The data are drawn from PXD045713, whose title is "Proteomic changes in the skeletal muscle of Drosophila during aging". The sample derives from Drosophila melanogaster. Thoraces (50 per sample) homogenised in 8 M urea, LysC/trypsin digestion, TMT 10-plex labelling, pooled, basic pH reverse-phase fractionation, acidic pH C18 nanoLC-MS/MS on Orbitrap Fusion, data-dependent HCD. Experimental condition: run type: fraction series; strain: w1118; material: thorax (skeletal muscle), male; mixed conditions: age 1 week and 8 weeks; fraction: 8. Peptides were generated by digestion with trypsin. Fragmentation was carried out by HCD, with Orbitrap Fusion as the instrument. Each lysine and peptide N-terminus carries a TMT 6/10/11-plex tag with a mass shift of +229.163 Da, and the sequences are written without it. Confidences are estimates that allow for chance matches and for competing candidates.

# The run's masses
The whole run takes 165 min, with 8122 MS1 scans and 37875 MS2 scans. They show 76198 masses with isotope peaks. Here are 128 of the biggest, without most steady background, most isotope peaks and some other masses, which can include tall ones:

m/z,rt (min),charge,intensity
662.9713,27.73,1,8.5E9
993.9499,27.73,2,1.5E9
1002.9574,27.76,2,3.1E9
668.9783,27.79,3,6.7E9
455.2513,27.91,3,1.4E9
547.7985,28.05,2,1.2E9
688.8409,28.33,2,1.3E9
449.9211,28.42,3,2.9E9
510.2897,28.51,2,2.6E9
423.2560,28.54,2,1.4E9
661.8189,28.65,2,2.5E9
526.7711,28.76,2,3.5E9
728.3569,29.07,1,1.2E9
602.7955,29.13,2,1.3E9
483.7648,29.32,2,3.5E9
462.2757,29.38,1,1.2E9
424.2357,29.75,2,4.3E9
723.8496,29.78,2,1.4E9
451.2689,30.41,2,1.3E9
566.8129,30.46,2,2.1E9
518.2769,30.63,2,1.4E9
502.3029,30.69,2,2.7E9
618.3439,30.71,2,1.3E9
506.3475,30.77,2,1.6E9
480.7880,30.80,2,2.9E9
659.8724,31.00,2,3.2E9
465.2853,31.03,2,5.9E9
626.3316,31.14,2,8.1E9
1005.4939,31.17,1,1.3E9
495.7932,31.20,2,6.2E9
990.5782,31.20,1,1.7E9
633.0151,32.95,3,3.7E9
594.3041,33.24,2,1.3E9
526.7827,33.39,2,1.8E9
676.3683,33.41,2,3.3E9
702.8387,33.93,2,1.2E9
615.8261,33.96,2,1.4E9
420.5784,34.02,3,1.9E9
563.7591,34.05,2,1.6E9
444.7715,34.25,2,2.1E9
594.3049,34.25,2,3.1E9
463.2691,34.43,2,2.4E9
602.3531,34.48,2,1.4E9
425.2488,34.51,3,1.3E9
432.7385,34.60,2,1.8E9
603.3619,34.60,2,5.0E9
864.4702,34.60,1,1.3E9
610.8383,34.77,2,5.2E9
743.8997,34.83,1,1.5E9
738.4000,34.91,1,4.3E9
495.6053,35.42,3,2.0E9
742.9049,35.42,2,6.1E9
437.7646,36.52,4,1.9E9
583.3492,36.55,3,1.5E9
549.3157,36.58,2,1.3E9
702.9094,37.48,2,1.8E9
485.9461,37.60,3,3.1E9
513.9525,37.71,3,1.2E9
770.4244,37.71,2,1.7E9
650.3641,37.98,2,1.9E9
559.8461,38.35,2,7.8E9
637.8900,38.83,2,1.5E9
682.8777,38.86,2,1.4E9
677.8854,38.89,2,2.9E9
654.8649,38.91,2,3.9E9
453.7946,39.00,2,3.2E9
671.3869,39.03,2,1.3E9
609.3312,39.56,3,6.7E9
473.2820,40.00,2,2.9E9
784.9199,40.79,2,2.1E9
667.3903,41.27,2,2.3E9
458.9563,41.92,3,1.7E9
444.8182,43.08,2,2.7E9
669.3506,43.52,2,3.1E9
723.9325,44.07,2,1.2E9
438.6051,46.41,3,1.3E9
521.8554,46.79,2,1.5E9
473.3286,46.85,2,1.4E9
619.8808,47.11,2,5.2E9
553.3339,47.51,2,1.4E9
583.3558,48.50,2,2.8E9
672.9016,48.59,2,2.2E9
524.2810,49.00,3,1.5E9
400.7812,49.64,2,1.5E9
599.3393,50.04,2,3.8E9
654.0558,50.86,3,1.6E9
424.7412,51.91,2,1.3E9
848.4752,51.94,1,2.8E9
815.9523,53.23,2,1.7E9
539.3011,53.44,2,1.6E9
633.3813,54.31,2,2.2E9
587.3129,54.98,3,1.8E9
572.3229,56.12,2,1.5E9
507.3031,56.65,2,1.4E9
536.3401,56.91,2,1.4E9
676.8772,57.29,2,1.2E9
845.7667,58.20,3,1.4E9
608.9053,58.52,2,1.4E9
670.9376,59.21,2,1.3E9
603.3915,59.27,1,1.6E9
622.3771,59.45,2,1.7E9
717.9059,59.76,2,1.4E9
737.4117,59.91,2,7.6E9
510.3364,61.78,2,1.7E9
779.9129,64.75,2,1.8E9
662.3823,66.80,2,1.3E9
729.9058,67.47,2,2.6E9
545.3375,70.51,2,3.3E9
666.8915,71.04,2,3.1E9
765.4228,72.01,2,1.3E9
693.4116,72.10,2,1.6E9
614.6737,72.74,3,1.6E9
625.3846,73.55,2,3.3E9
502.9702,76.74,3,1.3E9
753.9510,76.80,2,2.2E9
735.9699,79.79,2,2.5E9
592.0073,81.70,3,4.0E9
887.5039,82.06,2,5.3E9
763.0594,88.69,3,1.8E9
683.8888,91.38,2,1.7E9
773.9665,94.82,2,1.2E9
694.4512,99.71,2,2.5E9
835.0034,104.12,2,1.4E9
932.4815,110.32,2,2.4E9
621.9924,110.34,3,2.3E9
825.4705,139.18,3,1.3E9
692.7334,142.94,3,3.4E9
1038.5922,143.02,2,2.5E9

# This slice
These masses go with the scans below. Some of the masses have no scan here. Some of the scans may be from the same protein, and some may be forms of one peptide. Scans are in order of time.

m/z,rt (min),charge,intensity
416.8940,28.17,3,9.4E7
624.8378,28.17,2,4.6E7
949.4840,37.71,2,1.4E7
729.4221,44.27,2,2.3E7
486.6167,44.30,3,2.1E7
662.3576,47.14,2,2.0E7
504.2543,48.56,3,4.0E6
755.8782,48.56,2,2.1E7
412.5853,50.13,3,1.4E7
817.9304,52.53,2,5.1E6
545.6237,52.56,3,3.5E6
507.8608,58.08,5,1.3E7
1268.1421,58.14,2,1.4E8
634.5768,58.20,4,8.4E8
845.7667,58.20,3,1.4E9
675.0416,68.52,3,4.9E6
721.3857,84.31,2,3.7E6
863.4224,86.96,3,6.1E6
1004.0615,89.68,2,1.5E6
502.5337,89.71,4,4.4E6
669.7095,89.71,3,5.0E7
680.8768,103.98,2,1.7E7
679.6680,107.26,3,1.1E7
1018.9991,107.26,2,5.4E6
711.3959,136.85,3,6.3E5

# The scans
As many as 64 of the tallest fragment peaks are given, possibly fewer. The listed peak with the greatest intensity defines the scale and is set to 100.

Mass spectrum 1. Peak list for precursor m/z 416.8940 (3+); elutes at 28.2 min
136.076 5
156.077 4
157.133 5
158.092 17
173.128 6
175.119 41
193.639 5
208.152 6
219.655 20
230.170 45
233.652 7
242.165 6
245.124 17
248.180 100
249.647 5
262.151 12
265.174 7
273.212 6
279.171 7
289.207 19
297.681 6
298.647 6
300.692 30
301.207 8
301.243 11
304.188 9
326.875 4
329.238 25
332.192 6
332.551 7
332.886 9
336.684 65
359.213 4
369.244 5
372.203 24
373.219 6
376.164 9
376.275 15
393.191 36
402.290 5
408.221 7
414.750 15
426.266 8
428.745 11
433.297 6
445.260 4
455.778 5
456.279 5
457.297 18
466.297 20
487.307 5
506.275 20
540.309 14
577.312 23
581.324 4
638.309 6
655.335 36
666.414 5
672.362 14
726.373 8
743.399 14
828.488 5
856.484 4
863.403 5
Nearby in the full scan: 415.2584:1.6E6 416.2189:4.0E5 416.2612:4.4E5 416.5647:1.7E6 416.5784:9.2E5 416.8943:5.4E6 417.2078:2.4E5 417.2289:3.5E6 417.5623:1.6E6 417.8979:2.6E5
Top hit: RGNDAIMSR (confident)
From: a variant or close relative of Cytoplasmic aconitate hydratase (Irp-1A, Q9NFX3)
Marked peaks: 158.092 = y1-17 | 175.119 = y1 | 193.639 = b1^2 | 230.170 = intact tag | 245.124 = y2-17 | 262.151 = y2 | 279.171 = b3^2 | 336.684 = b4^2 | 372.203 = b5^2 | 376.164 = y3-17 | 393.191 = y3 | 426.266 = b2-17 | 428.745 = b6^2 | 506.275 = y4 | 540.309 = b3-17 | 577.312 = y5 | 655.335 = b4-17 | 672.362 = b4 | 726.373 = b5-17 | 743.399 = b5 | 828.488 = a6 | 856.484 = b6 | 863.403 = y8

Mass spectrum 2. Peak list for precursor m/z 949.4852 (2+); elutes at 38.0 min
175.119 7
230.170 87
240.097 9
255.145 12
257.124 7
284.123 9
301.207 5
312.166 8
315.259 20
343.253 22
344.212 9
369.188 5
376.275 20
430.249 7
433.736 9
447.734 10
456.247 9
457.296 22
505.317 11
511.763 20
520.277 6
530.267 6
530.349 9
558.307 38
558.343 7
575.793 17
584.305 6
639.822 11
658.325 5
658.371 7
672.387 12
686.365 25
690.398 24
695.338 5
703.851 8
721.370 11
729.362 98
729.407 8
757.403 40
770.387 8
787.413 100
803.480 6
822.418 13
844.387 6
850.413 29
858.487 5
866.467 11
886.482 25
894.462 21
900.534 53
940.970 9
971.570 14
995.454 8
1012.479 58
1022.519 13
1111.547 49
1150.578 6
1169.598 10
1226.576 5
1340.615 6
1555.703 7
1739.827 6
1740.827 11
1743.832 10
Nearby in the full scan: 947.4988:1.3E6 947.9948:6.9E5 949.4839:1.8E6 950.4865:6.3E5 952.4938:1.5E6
Top hit: LNTNDVPADAGASGGGPR (confident)
From: Dosage compensation regulator mle (mle, P24785)
Marked peaks: 175.119 = y1 | 230.170 = intact tag | 255.145 = y2-17 | 284.123 = int(PAD) | 312.166 = y3-17 | 315.259 = a1 | 343.253 = b1 | 369.188 = y4-17 | 457.296 = b2 | 530.267 = y6 | 530.349 = a3 | 558.343 = b3 | 658.325 = y8 | 672.387 = b4 | 729.362 = y9 | 770.387 = b5-17 | 787.413 = b5 | 844.387 = y10 | 858.487 = a6 | 886.482 = b6 | 940.970 = prec-17^2 | 995.454 = y12-17 | 1012.479 = y12 | 1111.547 = y13 | 1169.598 = b9 | 1226.576 = y14 | 1340.615 = y15 | 1555.703 = y17

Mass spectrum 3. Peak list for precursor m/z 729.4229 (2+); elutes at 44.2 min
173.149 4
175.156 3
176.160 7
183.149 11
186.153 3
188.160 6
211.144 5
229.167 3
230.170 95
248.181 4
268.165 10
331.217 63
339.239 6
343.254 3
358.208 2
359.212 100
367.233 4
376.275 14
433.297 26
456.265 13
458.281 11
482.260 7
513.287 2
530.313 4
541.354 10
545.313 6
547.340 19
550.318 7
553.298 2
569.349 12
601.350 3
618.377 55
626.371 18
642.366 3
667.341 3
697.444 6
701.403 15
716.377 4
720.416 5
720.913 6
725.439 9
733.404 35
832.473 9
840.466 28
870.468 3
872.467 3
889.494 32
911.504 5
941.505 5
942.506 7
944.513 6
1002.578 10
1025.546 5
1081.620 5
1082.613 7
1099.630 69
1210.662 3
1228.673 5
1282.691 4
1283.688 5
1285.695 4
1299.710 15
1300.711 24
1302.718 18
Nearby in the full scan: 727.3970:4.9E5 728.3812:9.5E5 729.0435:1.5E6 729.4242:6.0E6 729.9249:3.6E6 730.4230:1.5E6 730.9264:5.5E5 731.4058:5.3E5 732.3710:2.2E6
Top hit: EPLGVDANGK (confident)
From: Cytoplasmic aconitate hydratase (Irp-1A, Q9NFX3)
Marked peaks: 183.149 = int(PL-28) | 211.144 = int(PL) | 230.170 = intact tag | 268.165 = int(PLG) | 331.217 = a1 | 359.212 = b1 | 367.233 = int(PLGV) | 376.275 = y1 | 433.297 = y2 | 456.265 = b2 | 482.260 = int(PLGVD) | 530.313 = y3-17 | 541.354 = a3 | 547.340 = y3 | 550.318 = y9^2 | 553.298 = int(PLGVDA) | 569.349 = b3 | 601.350 = y4-17 | 618.377 = y4 | 626.371 = b4 | 697.444 = a5 | 716.377 = y5-17 | 720.416 = prec-18^2 | 720.913 = prec-17^2 | 725.439 = b5 | 733.404 = y5 | 832.473 = y6 | 840.466 = b6 | 872.467 = y7-17 | 889.494 = y7 | 911.504 = b7 | 1002.578 = y8 | 1025.546 = b8 | 1081.620 = y9-18 | 1082.613 = y9-17 | 1099.630 = y9

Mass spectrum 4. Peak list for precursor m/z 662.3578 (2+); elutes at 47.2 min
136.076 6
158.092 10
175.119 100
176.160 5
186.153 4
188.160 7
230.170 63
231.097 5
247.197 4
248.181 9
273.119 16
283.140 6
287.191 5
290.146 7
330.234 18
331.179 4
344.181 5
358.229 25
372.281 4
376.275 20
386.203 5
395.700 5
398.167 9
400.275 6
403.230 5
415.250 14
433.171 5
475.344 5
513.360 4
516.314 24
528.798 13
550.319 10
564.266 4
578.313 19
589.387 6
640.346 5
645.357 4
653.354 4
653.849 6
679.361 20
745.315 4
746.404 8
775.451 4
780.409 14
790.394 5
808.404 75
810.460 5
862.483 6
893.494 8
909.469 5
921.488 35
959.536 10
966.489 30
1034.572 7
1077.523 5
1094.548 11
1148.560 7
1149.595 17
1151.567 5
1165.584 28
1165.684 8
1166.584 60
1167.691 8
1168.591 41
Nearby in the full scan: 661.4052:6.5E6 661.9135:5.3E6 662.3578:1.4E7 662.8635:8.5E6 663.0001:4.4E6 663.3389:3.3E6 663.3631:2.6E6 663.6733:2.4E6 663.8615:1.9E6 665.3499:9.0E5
Top hit: QGYTELIDR (confident)
From: ATP-dependent RNA helicase Ddx1 (Ddx1, Q9VNV3)
Marked peaks: 136.076 = imm. Y | 158.092 = y1-17 | 175.119 = y1 | 230.170 = intact tag | 231.097 = int(TE) | 273.119 = y2-17 | 290.146 = y2 | 330.234 = a1 | 344.181 = int(TEL) | 358.229 = b1 | 386.203 = y3-17 | 403.230 = y3 | 415.250 = b2 | 516.314 = y4 | 550.319 = a3 | 578.313 = b3 | 645.357 = y5 | 653.354 = prec-18^2 | 653.849 = prec-17^2 | 679.361 = b4 | 746.404 = y6 | 780.409 = a5 | 790.394 = b5-18 | 808.404 = b5 | 893.494 = a6 | 909.469 = y7 | 921.488 = b6 | 966.489 = y8 | 1034.572 = b7 | 1149.595 = b8

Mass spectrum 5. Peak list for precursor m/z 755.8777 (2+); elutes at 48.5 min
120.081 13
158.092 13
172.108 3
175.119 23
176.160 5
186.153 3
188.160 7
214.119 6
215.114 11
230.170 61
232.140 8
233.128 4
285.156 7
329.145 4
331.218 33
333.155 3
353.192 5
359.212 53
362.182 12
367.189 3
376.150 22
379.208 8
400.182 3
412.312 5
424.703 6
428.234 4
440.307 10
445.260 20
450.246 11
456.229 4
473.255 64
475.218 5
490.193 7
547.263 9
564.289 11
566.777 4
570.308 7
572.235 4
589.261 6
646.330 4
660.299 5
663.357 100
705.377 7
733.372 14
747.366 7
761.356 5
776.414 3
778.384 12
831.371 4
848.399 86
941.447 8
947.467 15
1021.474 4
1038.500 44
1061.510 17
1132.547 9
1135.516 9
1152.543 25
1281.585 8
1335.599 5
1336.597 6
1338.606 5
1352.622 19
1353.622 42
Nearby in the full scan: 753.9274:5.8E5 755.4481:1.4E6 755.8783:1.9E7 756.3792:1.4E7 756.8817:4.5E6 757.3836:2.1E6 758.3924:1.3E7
Top hit: ENPYDVNAFGR (confident)
From: Mechanosensitive cation channel Tmem63 (Tmem63, Q6NP91)
Marked peaks: 120.081 = imm. F | 158.092 = y1-17 | 175.119 = y1 | 214.119 = int(VN) | 215.114 = y2-17 | 230.170 = intact tag | 232.140 = y2 | 285.156 = int(VNA) | 329.145 = int(DVN) | 331.218 = a1 | 333.155 = int(NAF) | 359.212 = b1 | 362.182 = y3-17 | 376.150 = int(PYD) | 379.208 = y3 | 400.182 = int(DVNA) | 445.260 = a2 | 450.246 = y4 | 456.229 = b2-17 | 473.255 = b2 | 475.218 = int(PYDV) | 490.193 = int(NPYD) | 547.263 = y5-17 | 564.289 = y5 | 570.308 = b3 | 589.261 = int(PYDVN) | 646.330 = y6-17 | 660.299 = int(PYDVNA) | 663.357 = y6 | 705.377 = a4 | 733.372 = b4 | 747.366 = prec-17^2 | 761.356 = y7-17 | 778.384 = y7 | 831.371 = b5-17 | 848.399 = b5 | 941.447 = y8 | 947.467 = b6 | 1021.474 = y9-17 | 1038.500 = y9 | 1061.510 = b7 | 1132.547 = b8 | 1135.516 = y10-17 | 1152.543 = y10

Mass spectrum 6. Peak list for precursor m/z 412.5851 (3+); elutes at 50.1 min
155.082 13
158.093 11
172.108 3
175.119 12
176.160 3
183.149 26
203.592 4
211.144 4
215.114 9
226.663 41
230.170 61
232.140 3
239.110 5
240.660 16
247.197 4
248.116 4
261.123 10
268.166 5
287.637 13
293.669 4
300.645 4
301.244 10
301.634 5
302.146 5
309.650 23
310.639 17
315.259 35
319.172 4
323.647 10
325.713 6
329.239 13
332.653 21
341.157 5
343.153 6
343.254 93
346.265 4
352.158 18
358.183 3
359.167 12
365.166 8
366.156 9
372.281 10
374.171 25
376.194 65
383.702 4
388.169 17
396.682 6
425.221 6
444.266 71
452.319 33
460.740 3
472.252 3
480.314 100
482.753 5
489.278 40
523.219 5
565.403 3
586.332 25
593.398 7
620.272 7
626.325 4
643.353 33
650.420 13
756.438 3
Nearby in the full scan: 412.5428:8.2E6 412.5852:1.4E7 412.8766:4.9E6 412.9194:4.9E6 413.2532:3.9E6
Top hit: LHLGPIGSGR (confident)
From: Uncharacterized protein, isoform G (Dmel\CG12065, A0A6H2EDG9)
Marked peaks: 155.082 = int(GP) | 158.093 = y1-17 | 175.119 = y1 | 183.149 = int(PI-28) | 211.144 = int(PI) | 215.114 = y2-17 | 230.170 = intact tag | 232.140 = y2 | 240.660 = b2^2 | 268.166 = int(LGP) | 293.669 = y6^2 | 302.146 = y3-17 | 315.259 = a1 | 319.172 = y3 | 325.713 = b4^2 | 343.254 = b1 | 358.183 = y4-18 | 359.167 = y4-17 | 376.194 = y4 | 452.319 = a2 | 472.252 = y5-17 | 480.314 = b2 | 489.278 = y5 | 565.403 = a3 | 586.332 = y6 | 593.398 = b3 | 626.325 = y7-17 | 643.353 = y7 | 650.420 = b4 | 756.438 = y8

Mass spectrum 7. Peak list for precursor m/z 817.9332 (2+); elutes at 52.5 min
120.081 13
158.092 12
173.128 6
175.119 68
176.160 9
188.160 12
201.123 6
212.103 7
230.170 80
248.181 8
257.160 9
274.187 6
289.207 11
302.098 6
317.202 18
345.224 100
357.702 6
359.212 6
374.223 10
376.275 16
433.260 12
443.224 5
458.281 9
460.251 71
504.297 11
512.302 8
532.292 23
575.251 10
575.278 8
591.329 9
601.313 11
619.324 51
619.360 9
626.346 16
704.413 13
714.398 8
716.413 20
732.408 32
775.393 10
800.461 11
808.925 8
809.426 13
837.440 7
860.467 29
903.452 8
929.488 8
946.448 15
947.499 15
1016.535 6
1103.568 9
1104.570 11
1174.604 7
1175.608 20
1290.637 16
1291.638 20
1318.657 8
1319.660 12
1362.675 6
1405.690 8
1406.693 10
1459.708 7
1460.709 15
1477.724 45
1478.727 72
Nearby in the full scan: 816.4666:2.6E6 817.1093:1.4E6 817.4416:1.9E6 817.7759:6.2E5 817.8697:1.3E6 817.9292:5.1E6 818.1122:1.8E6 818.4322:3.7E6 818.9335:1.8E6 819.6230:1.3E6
Top hit: SGSASLQSLDDAVR (confident)
From: HDC01001 (Sfp26Ad, Q6IHT7)
Marked peaks: 158.092 = y1-17 | 173.128 = int(SL-28) | 175.119 = y1 | 201.123 = int(SL) | 230.170 = intact tag | 257.160 = y2-17 | 274.187 = y2 | 289.207 = a1 | 302.098 = int(DDA) | 317.202 = b1 | 345.224 = y3 | 374.223 = b2 | 433.260 = a3 | 443.224 = y4-17 | 460.251 = y4 | 504.297 = a4 | 532.292 = b4 | 575.278 = y5 | 591.329 = a5 | 601.313 = b5-18 | 619.324 = b5 | 704.413 = a6 | 714.398 = b6-18 | 732.408 = b6 | 775.393 = y7 | 808.925 = prec-18^2 | 809.426 = prec-18^2 iso1 | 860.467 = b7 | 903.452 = y8 | 929.488 = b8-18 | 947.499 = b8 | 1016.535 = y9 | 1103.568 = y10 | 1104.570 = y10 iso1 | 1174.604 = y11 | 1175.608 = b10 | 1290.637 = b11 | 1291.638 = b11 iso1 | 1318.657 = y13 | 1319.660 = y13 iso1

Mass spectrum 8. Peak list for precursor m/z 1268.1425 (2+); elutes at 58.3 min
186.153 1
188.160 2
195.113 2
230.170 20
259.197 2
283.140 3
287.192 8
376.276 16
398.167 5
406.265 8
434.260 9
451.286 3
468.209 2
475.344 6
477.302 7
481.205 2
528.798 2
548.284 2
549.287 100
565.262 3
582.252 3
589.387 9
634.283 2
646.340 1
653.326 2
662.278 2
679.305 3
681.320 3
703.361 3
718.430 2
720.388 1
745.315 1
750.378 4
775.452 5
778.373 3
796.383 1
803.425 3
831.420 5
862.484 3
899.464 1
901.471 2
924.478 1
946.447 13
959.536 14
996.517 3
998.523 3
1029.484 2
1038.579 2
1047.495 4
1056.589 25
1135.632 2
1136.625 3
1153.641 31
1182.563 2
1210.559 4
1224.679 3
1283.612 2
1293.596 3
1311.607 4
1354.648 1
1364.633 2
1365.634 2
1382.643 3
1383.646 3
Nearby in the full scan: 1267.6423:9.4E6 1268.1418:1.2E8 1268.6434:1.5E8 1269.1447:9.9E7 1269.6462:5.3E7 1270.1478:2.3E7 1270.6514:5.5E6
Top hit: GFDPGQDTYTAPPPSGENVK (confident)
From: Aconitate hydratase, mitochondrial (mAcon1, Q9VIE8)
Marked peaks: 195.113 = int(PP) | 230.170 = intact tag | 259.197 = a1 | 283.140 = int(PGQ) | 287.192 = b1 | 376.276 = y1 | 398.167 = int(DPGQ) | 406.265 = a2 | 434.260 = b2 | 468.209 = int(PPSGE) | 475.344 = y2 | 549.287 = b3 | 565.262 = int(PPPSGE) | 582.252 = int(PPSGEN) | 589.387 = y3 | 646.340 = b4 | 662.278 = int(PGQDTY) | 703.361 = b5 | 718.430 = y4 | 775.452 = y5 | 803.425 = a6 | 831.420 = b6 | 862.484 = y6 | 946.447 = b7 | 959.536 = y7 | 1029.484 = b8-18 | 1038.579 = y8-18 | 1047.495 = b8 | 1056.589 = y8 | 1135.632 = y9-18 | 1136.625 = y9-17 | 1153.641 = y9 | 1182.563 = a9 | 1210.559 = b9 | 1224.679 = y10 | 1283.612 = a10 | 1293.596 = b10-18 | 1311.607 = b10 | 1354.648 = a11 | 1364.633 = b11-18 | 1365.634 = b11-18 iso1 | 1382.643 = b11 | 1383.646 = b11 iso1

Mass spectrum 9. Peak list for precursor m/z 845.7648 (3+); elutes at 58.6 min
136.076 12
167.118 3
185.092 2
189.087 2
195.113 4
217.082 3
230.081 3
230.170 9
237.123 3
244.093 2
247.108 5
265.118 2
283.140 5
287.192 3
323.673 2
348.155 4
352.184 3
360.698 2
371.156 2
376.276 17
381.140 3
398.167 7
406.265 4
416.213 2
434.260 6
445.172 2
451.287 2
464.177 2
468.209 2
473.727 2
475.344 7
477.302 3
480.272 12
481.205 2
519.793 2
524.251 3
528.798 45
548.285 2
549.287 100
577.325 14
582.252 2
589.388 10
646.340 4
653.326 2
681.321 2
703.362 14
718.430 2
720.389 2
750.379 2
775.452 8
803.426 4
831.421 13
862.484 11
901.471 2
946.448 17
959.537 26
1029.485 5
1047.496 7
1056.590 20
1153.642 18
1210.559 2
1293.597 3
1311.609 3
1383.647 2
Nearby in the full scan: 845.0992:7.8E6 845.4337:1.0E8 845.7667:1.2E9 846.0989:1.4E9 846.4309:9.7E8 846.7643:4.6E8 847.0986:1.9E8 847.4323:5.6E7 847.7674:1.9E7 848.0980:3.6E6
Same neutral mass as scan 8, in a different charge state and at about the same time. Shared peaks include that scan's y2, y3, y4, y5, y6, y7, y8 and y9.
Top hit: GFDPGQDTYTAPPPSGENVK (confident)
From: Aconitate hydratase, mitochondrial (mAcon1, Q9VIE8)
Marked peaks: 136.076 = imm. Y | 167.118 = int(PP-28) | 185.092 = int(PS) | 189.087 = int(DT-28) | 195.113 = int(PP) | 217.082 = int(DT) | 230.170 = intact tag | 237.123 = int(TY-28) | 244.093 = int(QD) | 247.108 = int(TY-18) | 265.118 = int(TY) | 283.140 = int(PGQ) | 287.192 = b1 | 371.156 = int(PSGE) | 376.276 = y1 | 398.167 = int(DPGQ) | 406.265 = a2 | 434.260 = b2 | 468.209 = int(PPSGE) | 475.344 = y2 | 480.272 = y7^2 | 519.793 = y8-18^2 | 528.798 = y8^2 | 549.287 = b3 | 577.325 = y9^2 | 582.252 = int(PPSGEN) | 589.388 = y3 | 646.340 = b4 | 703.362 = b5 | 718.430 = y4 | 775.452 = y5 | 803.426 = a6 | 831.421 = b6 | 862.484 = y6 | 946.448 = b7 | 959.537 = y7 | 1029.485 = b8-18 | 1047.496 = b8 | 1056.590 = y8 | 1153.642 = y9 | 1210.559 = b9 | 1293.597 = b10-18 | 1311.609 = b10

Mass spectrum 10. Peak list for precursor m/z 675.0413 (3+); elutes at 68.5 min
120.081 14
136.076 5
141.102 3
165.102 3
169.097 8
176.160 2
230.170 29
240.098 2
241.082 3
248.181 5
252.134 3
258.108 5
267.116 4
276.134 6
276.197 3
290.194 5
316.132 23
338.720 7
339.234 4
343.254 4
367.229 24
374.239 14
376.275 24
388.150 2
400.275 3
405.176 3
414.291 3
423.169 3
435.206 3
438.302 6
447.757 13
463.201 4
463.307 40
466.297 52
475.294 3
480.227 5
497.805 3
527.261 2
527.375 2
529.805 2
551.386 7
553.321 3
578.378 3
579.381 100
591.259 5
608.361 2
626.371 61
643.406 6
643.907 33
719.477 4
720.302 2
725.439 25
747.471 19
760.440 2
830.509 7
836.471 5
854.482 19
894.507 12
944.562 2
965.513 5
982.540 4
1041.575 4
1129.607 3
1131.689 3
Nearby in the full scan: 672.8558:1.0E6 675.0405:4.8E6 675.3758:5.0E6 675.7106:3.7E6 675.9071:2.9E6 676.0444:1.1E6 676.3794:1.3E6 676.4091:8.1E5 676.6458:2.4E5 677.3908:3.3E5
Top hit: HVIPAM[+15.9949]FQEVYSK (confident)
From: Cytoplasmic aconitate hydratase (Irp-1A, Q9NFX3)
Marked peaks: 120.081 = imm. F | 136.076 = imm. Y | 141.102 = int(PA-28) | 169.097 = int(PA) | 230.170 = intact tag | 240.098 = int(QE-18) | 258.108 = int(QE) | 276.134 = int(FQ) | 290.194 = b3^2 | 316.132 = int(PAM[+15.9949]) | 338.720 = b4^2 | 339.234 = a1 | 367.229 = b1 | 374.239 = b5^2 | 376.275 = y1 | 405.176 = int(FQE) | 423.169 = int(M[+15.9949]FQ) | 438.302 = a2 | 447.757 = b6^2 | 463.201 = int(PAM[+15.9949]F) | 463.307 = y2 | 466.297 = b2 | 551.386 = a3 | 579.381 = b3 | 591.259 = int(PAM[+15.9949]FQ) | 608.361 = y3-18 | 626.371 = y3 | 719.477 = a5 | 720.302 = int(PAM[+15.9949]FQE) | 725.439 = y4 | 747.471 = b5 | 830.509 = b6-64 | 836.471 = y5-18 | 854.482 = y5 | 894.507 = b6 | 965.513 = y6-17 | 982.540 = y6 | 1041.575 = b7 | 1129.607 = y7

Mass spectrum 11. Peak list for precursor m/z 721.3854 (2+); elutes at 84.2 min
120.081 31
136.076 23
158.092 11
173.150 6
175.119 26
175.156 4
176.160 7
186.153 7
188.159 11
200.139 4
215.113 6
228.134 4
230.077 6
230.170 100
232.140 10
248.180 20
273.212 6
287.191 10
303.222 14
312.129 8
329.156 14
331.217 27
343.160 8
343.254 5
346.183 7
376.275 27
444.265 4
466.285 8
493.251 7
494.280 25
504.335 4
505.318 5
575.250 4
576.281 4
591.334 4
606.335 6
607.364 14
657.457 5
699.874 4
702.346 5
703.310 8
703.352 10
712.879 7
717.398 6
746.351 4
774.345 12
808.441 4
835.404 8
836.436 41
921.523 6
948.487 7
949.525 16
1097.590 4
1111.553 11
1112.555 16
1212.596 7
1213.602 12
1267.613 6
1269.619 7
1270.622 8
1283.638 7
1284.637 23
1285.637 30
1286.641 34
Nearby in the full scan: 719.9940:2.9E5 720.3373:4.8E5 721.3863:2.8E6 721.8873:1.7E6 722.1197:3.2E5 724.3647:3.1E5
Top hit: TYLDNLFNGR (confident)
From: IP09473p (Dmel\CG14259, Q9VB79)
Marked peaks: 120.081 = imm. F | 136.076 = imm. Y | 158.092 = y1-17 | 175.119 = y1 | 200.139 = int(NL-28) | 215.113 = y2-17 | 228.134 = int(NL) | 230.077 = int(DN) | 230.170 = intact tag | 232.140 = y2 | 303.222 = a1 | 329.156 = y3-17 | 331.217 = b1 | 343.160 = int(LDN) | 346.183 = y3 | 466.285 = a2 | 493.251 = y4 | 494.280 = b2 | 606.335 = y5 | 607.364 = b3 | 703.352 = y6-17 | 808.441 = a5 | 835.404 = y7 | 836.436 = b5 | 921.523 = a6 | 948.487 = y8 | 949.525 = b6 | 1111.553 = y9

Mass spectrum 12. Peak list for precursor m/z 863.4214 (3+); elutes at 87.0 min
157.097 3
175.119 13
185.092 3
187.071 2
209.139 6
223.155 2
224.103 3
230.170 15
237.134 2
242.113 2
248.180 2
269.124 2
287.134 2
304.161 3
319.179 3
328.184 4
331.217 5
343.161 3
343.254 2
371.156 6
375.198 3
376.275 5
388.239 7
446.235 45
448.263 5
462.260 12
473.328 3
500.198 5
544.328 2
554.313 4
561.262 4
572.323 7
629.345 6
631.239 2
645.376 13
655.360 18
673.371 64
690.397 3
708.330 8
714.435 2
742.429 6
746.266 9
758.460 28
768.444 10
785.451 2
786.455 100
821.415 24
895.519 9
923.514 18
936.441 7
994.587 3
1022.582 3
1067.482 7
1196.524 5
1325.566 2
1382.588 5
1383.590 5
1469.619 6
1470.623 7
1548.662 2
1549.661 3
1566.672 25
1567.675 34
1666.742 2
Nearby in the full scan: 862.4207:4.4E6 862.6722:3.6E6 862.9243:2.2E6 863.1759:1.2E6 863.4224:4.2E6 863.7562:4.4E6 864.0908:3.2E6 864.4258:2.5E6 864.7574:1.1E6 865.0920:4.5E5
Top hit: TGPSTLHVPSGEEMDIFDAAER (confident)
From: Cytoplasmic aconitate hydratase (Irp-1A, Q9NFX3)
Marked peaks: 157.097 = int(PS-28) | 175.119 = y1 | 185.092 = int(PS) | 187.071 = int(GE) | 209.139 = int(HV-28) | 224.103 = int(GPS-18) | 230.170 = intact tag | 237.134 = int(HV) | 242.113 = int(GPS) | 287.134 = y2-17 | 304.161 = y2 | 331.217 = b1 | 343.161 = int(GPST) | 371.156 = int(PSGE) | 375.198 = y3 | 388.239 = b2 | 446.235 = y4 | 462.260 = b7^2 | 500.198 = int(PSGEE) | 544.328 = a4 | 554.313 = b4-18 | 561.262 = y5 | 572.323 = b4 | 631.239 = int(PSGEEM) | 645.376 = a5 | 655.360 = b5-18 | 673.371 = b5 | 708.330 = y6 | 758.460 = a6 | 768.444 = b6-18 | 786.455 = b6 | 821.415 = y7 | 895.519 = a7 | 923.514 = b7 | 936.441 = y8 | 994.587 = a8 | 1022.582 = b8 | 1067.482 = y9 | 1196.524 = y10 | 1325.566 = y11 | 1382.588 = y12 | 1383.590 = y12 iso1 | 1469.619 = y13 | 1470.623 = y13 iso1 | 1548.662 = y14-18 | 1549.661 = y14-18 iso1 | 1566.672 = y14 | 1567.675 = y14 iso1

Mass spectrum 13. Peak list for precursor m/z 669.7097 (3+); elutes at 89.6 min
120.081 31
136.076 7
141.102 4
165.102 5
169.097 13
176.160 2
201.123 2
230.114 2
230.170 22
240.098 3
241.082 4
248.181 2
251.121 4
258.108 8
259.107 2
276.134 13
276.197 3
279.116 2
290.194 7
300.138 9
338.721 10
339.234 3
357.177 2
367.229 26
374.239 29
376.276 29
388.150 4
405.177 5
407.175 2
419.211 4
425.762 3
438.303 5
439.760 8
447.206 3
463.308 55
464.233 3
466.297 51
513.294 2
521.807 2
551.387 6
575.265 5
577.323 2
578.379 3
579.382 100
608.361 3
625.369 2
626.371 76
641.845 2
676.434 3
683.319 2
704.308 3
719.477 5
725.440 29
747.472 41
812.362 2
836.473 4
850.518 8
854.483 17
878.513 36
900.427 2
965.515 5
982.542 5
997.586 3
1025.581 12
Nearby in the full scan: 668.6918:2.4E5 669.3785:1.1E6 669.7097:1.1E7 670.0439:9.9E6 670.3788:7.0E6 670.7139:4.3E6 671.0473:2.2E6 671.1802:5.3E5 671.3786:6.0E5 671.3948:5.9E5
Compared with scan 10, the neutral mass is about 15.99 Da lighter. Shared peaks include scan 10's b5, b5^2, y1, y2, y3, y4, y5 and y6. Shifted by that mass, divided by the ion's charge: scan 10's b6 to 878.513, b6^2 to 439.760, b7 to 1025.581.
Top hit: HVIPAMFQEVYSK (confident)
From: Cytoplasmic aconitate hydratase (Irp-1A, Q9NFX3)
Marked peaks: 120.081 = imm. F | 136.076 = imm. Y | 141.102 = int(PA-28) | 169.097 = int(PA) | 230.114 = int(QE-28) | 230.170 = intact tag | 240.098 = int(QE-18) | 251.121 = int(MF-28) | 258.108 = int(QE) | 276.134 = int(FQ) | 279.116 = int(MF) | 290.194 = b3^2 | 300.138 = int(PAM) | 338.721 = b4^2 | 339.234 = a1 | 357.177 = int(QEV) | 367.229 = b1 | 374.239 = b5^2 | 376.276 = y1 | 405.177 = int(FQE) | 407.175 = int(MFQ) | 438.303 = a2 | 439.760 = b6^2 | 447.206 = int(PAMF) | 463.308 = y2 | 466.297 = b2 | 513.294 = b7^2 | 551.387 = a3 | 575.265 = int(PAMFQ) | 577.323 = b8^2 | 579.382 = b3 | 608.361 = y3-18 | 626.371 = y3 | 641.845 = b9^2 | 676.434 = b4 | 704.308 = int(PAMFQE) | 719.477 = a5 | 725.440 = y4 | 747.472 = b5 | 836.473 = y5-18 | 850.518 = a6 | 854.483 = y5 | 878.513 = b6 | 965.515 = y6-17 | 982.542 = y6 | 997.586 = a7 | 1025.581 = b7

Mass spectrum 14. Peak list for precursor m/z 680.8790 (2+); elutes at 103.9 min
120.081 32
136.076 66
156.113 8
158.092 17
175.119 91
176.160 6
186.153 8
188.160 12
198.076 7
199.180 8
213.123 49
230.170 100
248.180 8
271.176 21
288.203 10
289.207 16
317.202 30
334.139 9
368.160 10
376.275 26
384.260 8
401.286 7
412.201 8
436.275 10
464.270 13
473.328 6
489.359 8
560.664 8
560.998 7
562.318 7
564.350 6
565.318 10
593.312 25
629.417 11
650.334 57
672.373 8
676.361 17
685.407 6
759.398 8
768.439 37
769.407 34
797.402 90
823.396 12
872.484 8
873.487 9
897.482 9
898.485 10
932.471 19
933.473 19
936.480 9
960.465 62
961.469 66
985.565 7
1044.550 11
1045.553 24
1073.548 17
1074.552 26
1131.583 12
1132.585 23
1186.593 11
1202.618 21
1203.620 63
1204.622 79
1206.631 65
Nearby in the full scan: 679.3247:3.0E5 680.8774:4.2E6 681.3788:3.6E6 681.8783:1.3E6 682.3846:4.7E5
Top hit: SFEGFYLLR (confident)
From: SD07787p (Mipep, Q8T8Q1)
Marked peaks: 120.081 = imm. F | 136.076 = imm. Y | 158.092 = y1-17 | 175.119 = y1 | 230.170 = intact tag | 271.176 = y2-17 | 288.203 = y2 | 289.207 = a1 | 317.202 = b1 | 334.139 = int(FEG) | 368.160 = int(GFY) | 384.260 = y3-17 | 401.286 = y3 | 436.275 = a2 | 464.270 = b2 | 564.350 = y4 | 565.318 = a3 | 593.312 = b3 | 650.334 = b4 | 768.439 = y6 | 769.407 = a5 | 797.402 = b5 | 897.482 = y7 | 898.485 = y7 iso1 | 932.471 = a6 | 933.473 = a6 iso1 | 960.465 = b6 | 961.469 = b6 iso1 | 1044.550 = y8 | 1045.553 = a7 | 1073.548 = b7

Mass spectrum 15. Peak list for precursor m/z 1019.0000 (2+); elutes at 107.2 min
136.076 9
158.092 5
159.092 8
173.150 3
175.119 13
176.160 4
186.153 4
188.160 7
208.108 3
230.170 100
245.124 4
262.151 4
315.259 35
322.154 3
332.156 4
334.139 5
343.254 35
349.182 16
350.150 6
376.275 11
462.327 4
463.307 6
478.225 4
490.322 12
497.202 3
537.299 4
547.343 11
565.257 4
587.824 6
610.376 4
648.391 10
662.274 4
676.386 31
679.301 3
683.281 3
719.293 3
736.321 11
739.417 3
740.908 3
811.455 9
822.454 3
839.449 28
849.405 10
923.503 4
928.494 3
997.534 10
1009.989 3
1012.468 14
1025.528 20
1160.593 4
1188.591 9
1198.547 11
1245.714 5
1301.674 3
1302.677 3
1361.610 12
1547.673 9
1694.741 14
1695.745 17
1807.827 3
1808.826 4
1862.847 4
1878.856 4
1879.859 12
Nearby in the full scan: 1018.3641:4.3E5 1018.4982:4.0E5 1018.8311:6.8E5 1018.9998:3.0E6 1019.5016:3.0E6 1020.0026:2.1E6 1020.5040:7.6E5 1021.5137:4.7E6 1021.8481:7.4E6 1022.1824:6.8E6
Top hit: IFGEYWYLGNSESSR (confident)
From: GM01519p (Pld3, Q9VIF2)
Marked peaks: 136.076 = imm. Y | 158.092 = y1-17 | 159.092 = imm. W | 175.119 = y1 | 230.170 = intact tag | 245.124 = y2-17 | 262.151 = y2 | 315.259 = a1 | 322.154 = int(YW-28) | 332.156 = y3-17 | 334.139 = int(FGE) | 343.254 = b1 | 349.182 = y3 | 350.150 = int(YW) | 462.327 = a2 | 478.225 = y4 | 490.322 = b2 | 497.202 = int(FGEY) | 547.343 = b3 | 565.257 = y5 | 648.391 = a4 | 662.274 = y6-17 | 676.386 = b4 | 679.301 = y6 | 719.293 = y7-17 | 736.321 = y7 | 811.455 = a5 | 839.449 = b5 | 849.405 = y8 | 997.534 = a6 | 1009.989 = prec-18^2 | 1012.468 = y9 | 1025.528 = b6 | 1160.593 = a7 | 1188.591 = b7 | 1198.547 = y10 | 1301.674 = b8 | 1302.677 = b8 iso1 | 1361.610 = y11 | 1547.673 = y13 | 1694.741 = y14 | 1695.745 = y14 iso1

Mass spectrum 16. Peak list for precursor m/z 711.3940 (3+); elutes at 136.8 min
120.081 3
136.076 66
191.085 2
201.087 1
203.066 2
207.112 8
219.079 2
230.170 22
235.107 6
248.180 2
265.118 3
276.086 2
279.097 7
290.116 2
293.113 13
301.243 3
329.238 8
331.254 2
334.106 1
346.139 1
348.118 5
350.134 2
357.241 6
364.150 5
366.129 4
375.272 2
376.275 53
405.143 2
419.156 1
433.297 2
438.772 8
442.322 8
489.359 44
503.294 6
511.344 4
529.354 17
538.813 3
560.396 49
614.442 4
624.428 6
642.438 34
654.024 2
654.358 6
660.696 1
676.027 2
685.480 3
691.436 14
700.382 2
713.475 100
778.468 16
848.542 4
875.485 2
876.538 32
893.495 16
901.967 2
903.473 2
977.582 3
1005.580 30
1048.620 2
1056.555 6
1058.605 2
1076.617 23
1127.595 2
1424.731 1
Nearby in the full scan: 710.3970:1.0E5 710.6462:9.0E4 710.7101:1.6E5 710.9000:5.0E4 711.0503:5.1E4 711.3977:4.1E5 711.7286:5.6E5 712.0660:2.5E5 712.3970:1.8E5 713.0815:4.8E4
Top hit: VLSLAYEAYDSMALK (confident)
From: Molybdopterin synthase catalytic subunit (Mocs2B, Q9VBX2)
Marked peaks: 136.076 = imm. Y | 191.085 = int(SM-28) | 201.087 = int(EA) | 203.066 = int(DS) | 207.112 = int(AY-28) | 219.079 = int(SM) | 230.170 = intact tag | 235.107 = int(AY) | 265.118 = int(YE-28) | 279.097 = int(YD) | 290.116 = int(SMA) | 293.113 = int(YE) | 301.243 = a1 | 329.238 = b1 | 334.106 = int(DSM) | 346.139 = int(AYE-18) | 348.118 = int(YDS-18) | 350.134 = int(AYD) | 364.150 = int(AYE) | 366.129 = int(YDS) | 376.275 = y1 | 405.143 = int(DSMA) | 442.322 = b2 | 489.359 = y2 | 511.344 = b3-18 | 529.354 = b3 | 560.396 = y3 | 614.442 = a4 | 624.428 = b4-18 | 642.438 = b4 | 685.480 = a5 | 691.436 = y4 | 713.475 = b5 | 778.468 = y5 | 848.542 = a6 | 875.485 = y6-18 | 876.538 = b6 | 893.495 = y6 | 977.582 = a7 | 1005.580 = b7 | 1048.620 = a8 | 1056.555 = y7 | 1058.605 = b8-18 | 1076.617 = b8 | 1127.595 = y8

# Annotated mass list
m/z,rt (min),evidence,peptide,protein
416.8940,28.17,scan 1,RGNDAIMSR,a variant or close relative of Irp-1A
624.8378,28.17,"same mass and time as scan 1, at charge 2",RGNDAIMSR,a variant or close relative of Irp-1A
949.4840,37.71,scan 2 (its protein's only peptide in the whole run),LNTNDVPADAGASGGGPR,mle (rests on one peptide)
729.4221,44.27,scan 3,EPLGVDANGK,Irp-1A
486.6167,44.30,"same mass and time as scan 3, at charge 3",EPLGVDANGK,Irp-1A
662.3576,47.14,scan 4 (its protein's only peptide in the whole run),QGYTELIDR,Ddx1 (rests on one peptide)
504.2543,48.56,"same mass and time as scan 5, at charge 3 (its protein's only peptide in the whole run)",ENPYDVNAFGR,Tmem63 (rests on one peptide)
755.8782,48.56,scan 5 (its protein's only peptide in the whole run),ENPYDVNAFGR,Tmem63 (rests on one peptide)
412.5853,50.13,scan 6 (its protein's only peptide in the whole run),LHLGPIGSGR,"Uncharacterized protein, isoform G (A0A6H2EDG9) (rests on one peptide)"
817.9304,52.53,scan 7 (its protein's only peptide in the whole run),SGSASLQSLDDAVR,Sfp26Ad (rests on one peptide)
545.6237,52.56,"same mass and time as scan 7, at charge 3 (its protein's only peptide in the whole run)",SGSASLQSLDDAVR,Sfp26Ad (rests on one peptide)
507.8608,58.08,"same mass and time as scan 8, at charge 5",GFDPGQDTYTAPPPSGENVK,mAcon1
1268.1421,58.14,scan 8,GFDPGQDTYTAPPPSGENVK,mAcon1
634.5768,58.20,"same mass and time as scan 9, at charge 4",GFDPGQDTYTAPPPSGENVK,mAcon1
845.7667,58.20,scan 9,GFDPGQDTYTAPPPSGENVK,mAcon1
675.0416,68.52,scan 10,HVIPAM[+15.9949]FQEVYSK,Irp-1A
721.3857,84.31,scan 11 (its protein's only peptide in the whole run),TYLDNLFNGR,IP09473p (Q9VB79) (rests on one peptide)
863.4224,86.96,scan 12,TGPSTLHVPSGEEMDIFDAAER,Irp-1A
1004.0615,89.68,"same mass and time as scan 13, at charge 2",HVIPAMFQEVYSK,Irp-1A
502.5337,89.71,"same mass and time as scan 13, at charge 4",HVIPAMFQEVYSK,Irp-1A
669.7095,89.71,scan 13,HVIPAMFQEVYSK,Irp-1A
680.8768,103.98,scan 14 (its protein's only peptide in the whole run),SFEGFYLLR,Mipep (rests on one peptide)
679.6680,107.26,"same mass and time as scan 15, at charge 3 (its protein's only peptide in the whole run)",IFGEYWYLGNSESSR,Pld3 (rests on one peptide)
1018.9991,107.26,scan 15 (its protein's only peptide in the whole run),IFGEYWYLGNSESSR,Pld3 (rests on one peptide)
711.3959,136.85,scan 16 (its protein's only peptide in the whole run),VLSLAYEAYDSMALK,Mocs2B (rests on one peptide)

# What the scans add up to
- Scans 1, 3, 10, 12 and 13: 4 peptides of Cytoplasmic aconitate hydratase (Irp-1A, Q9NFX3) or of its close relatives.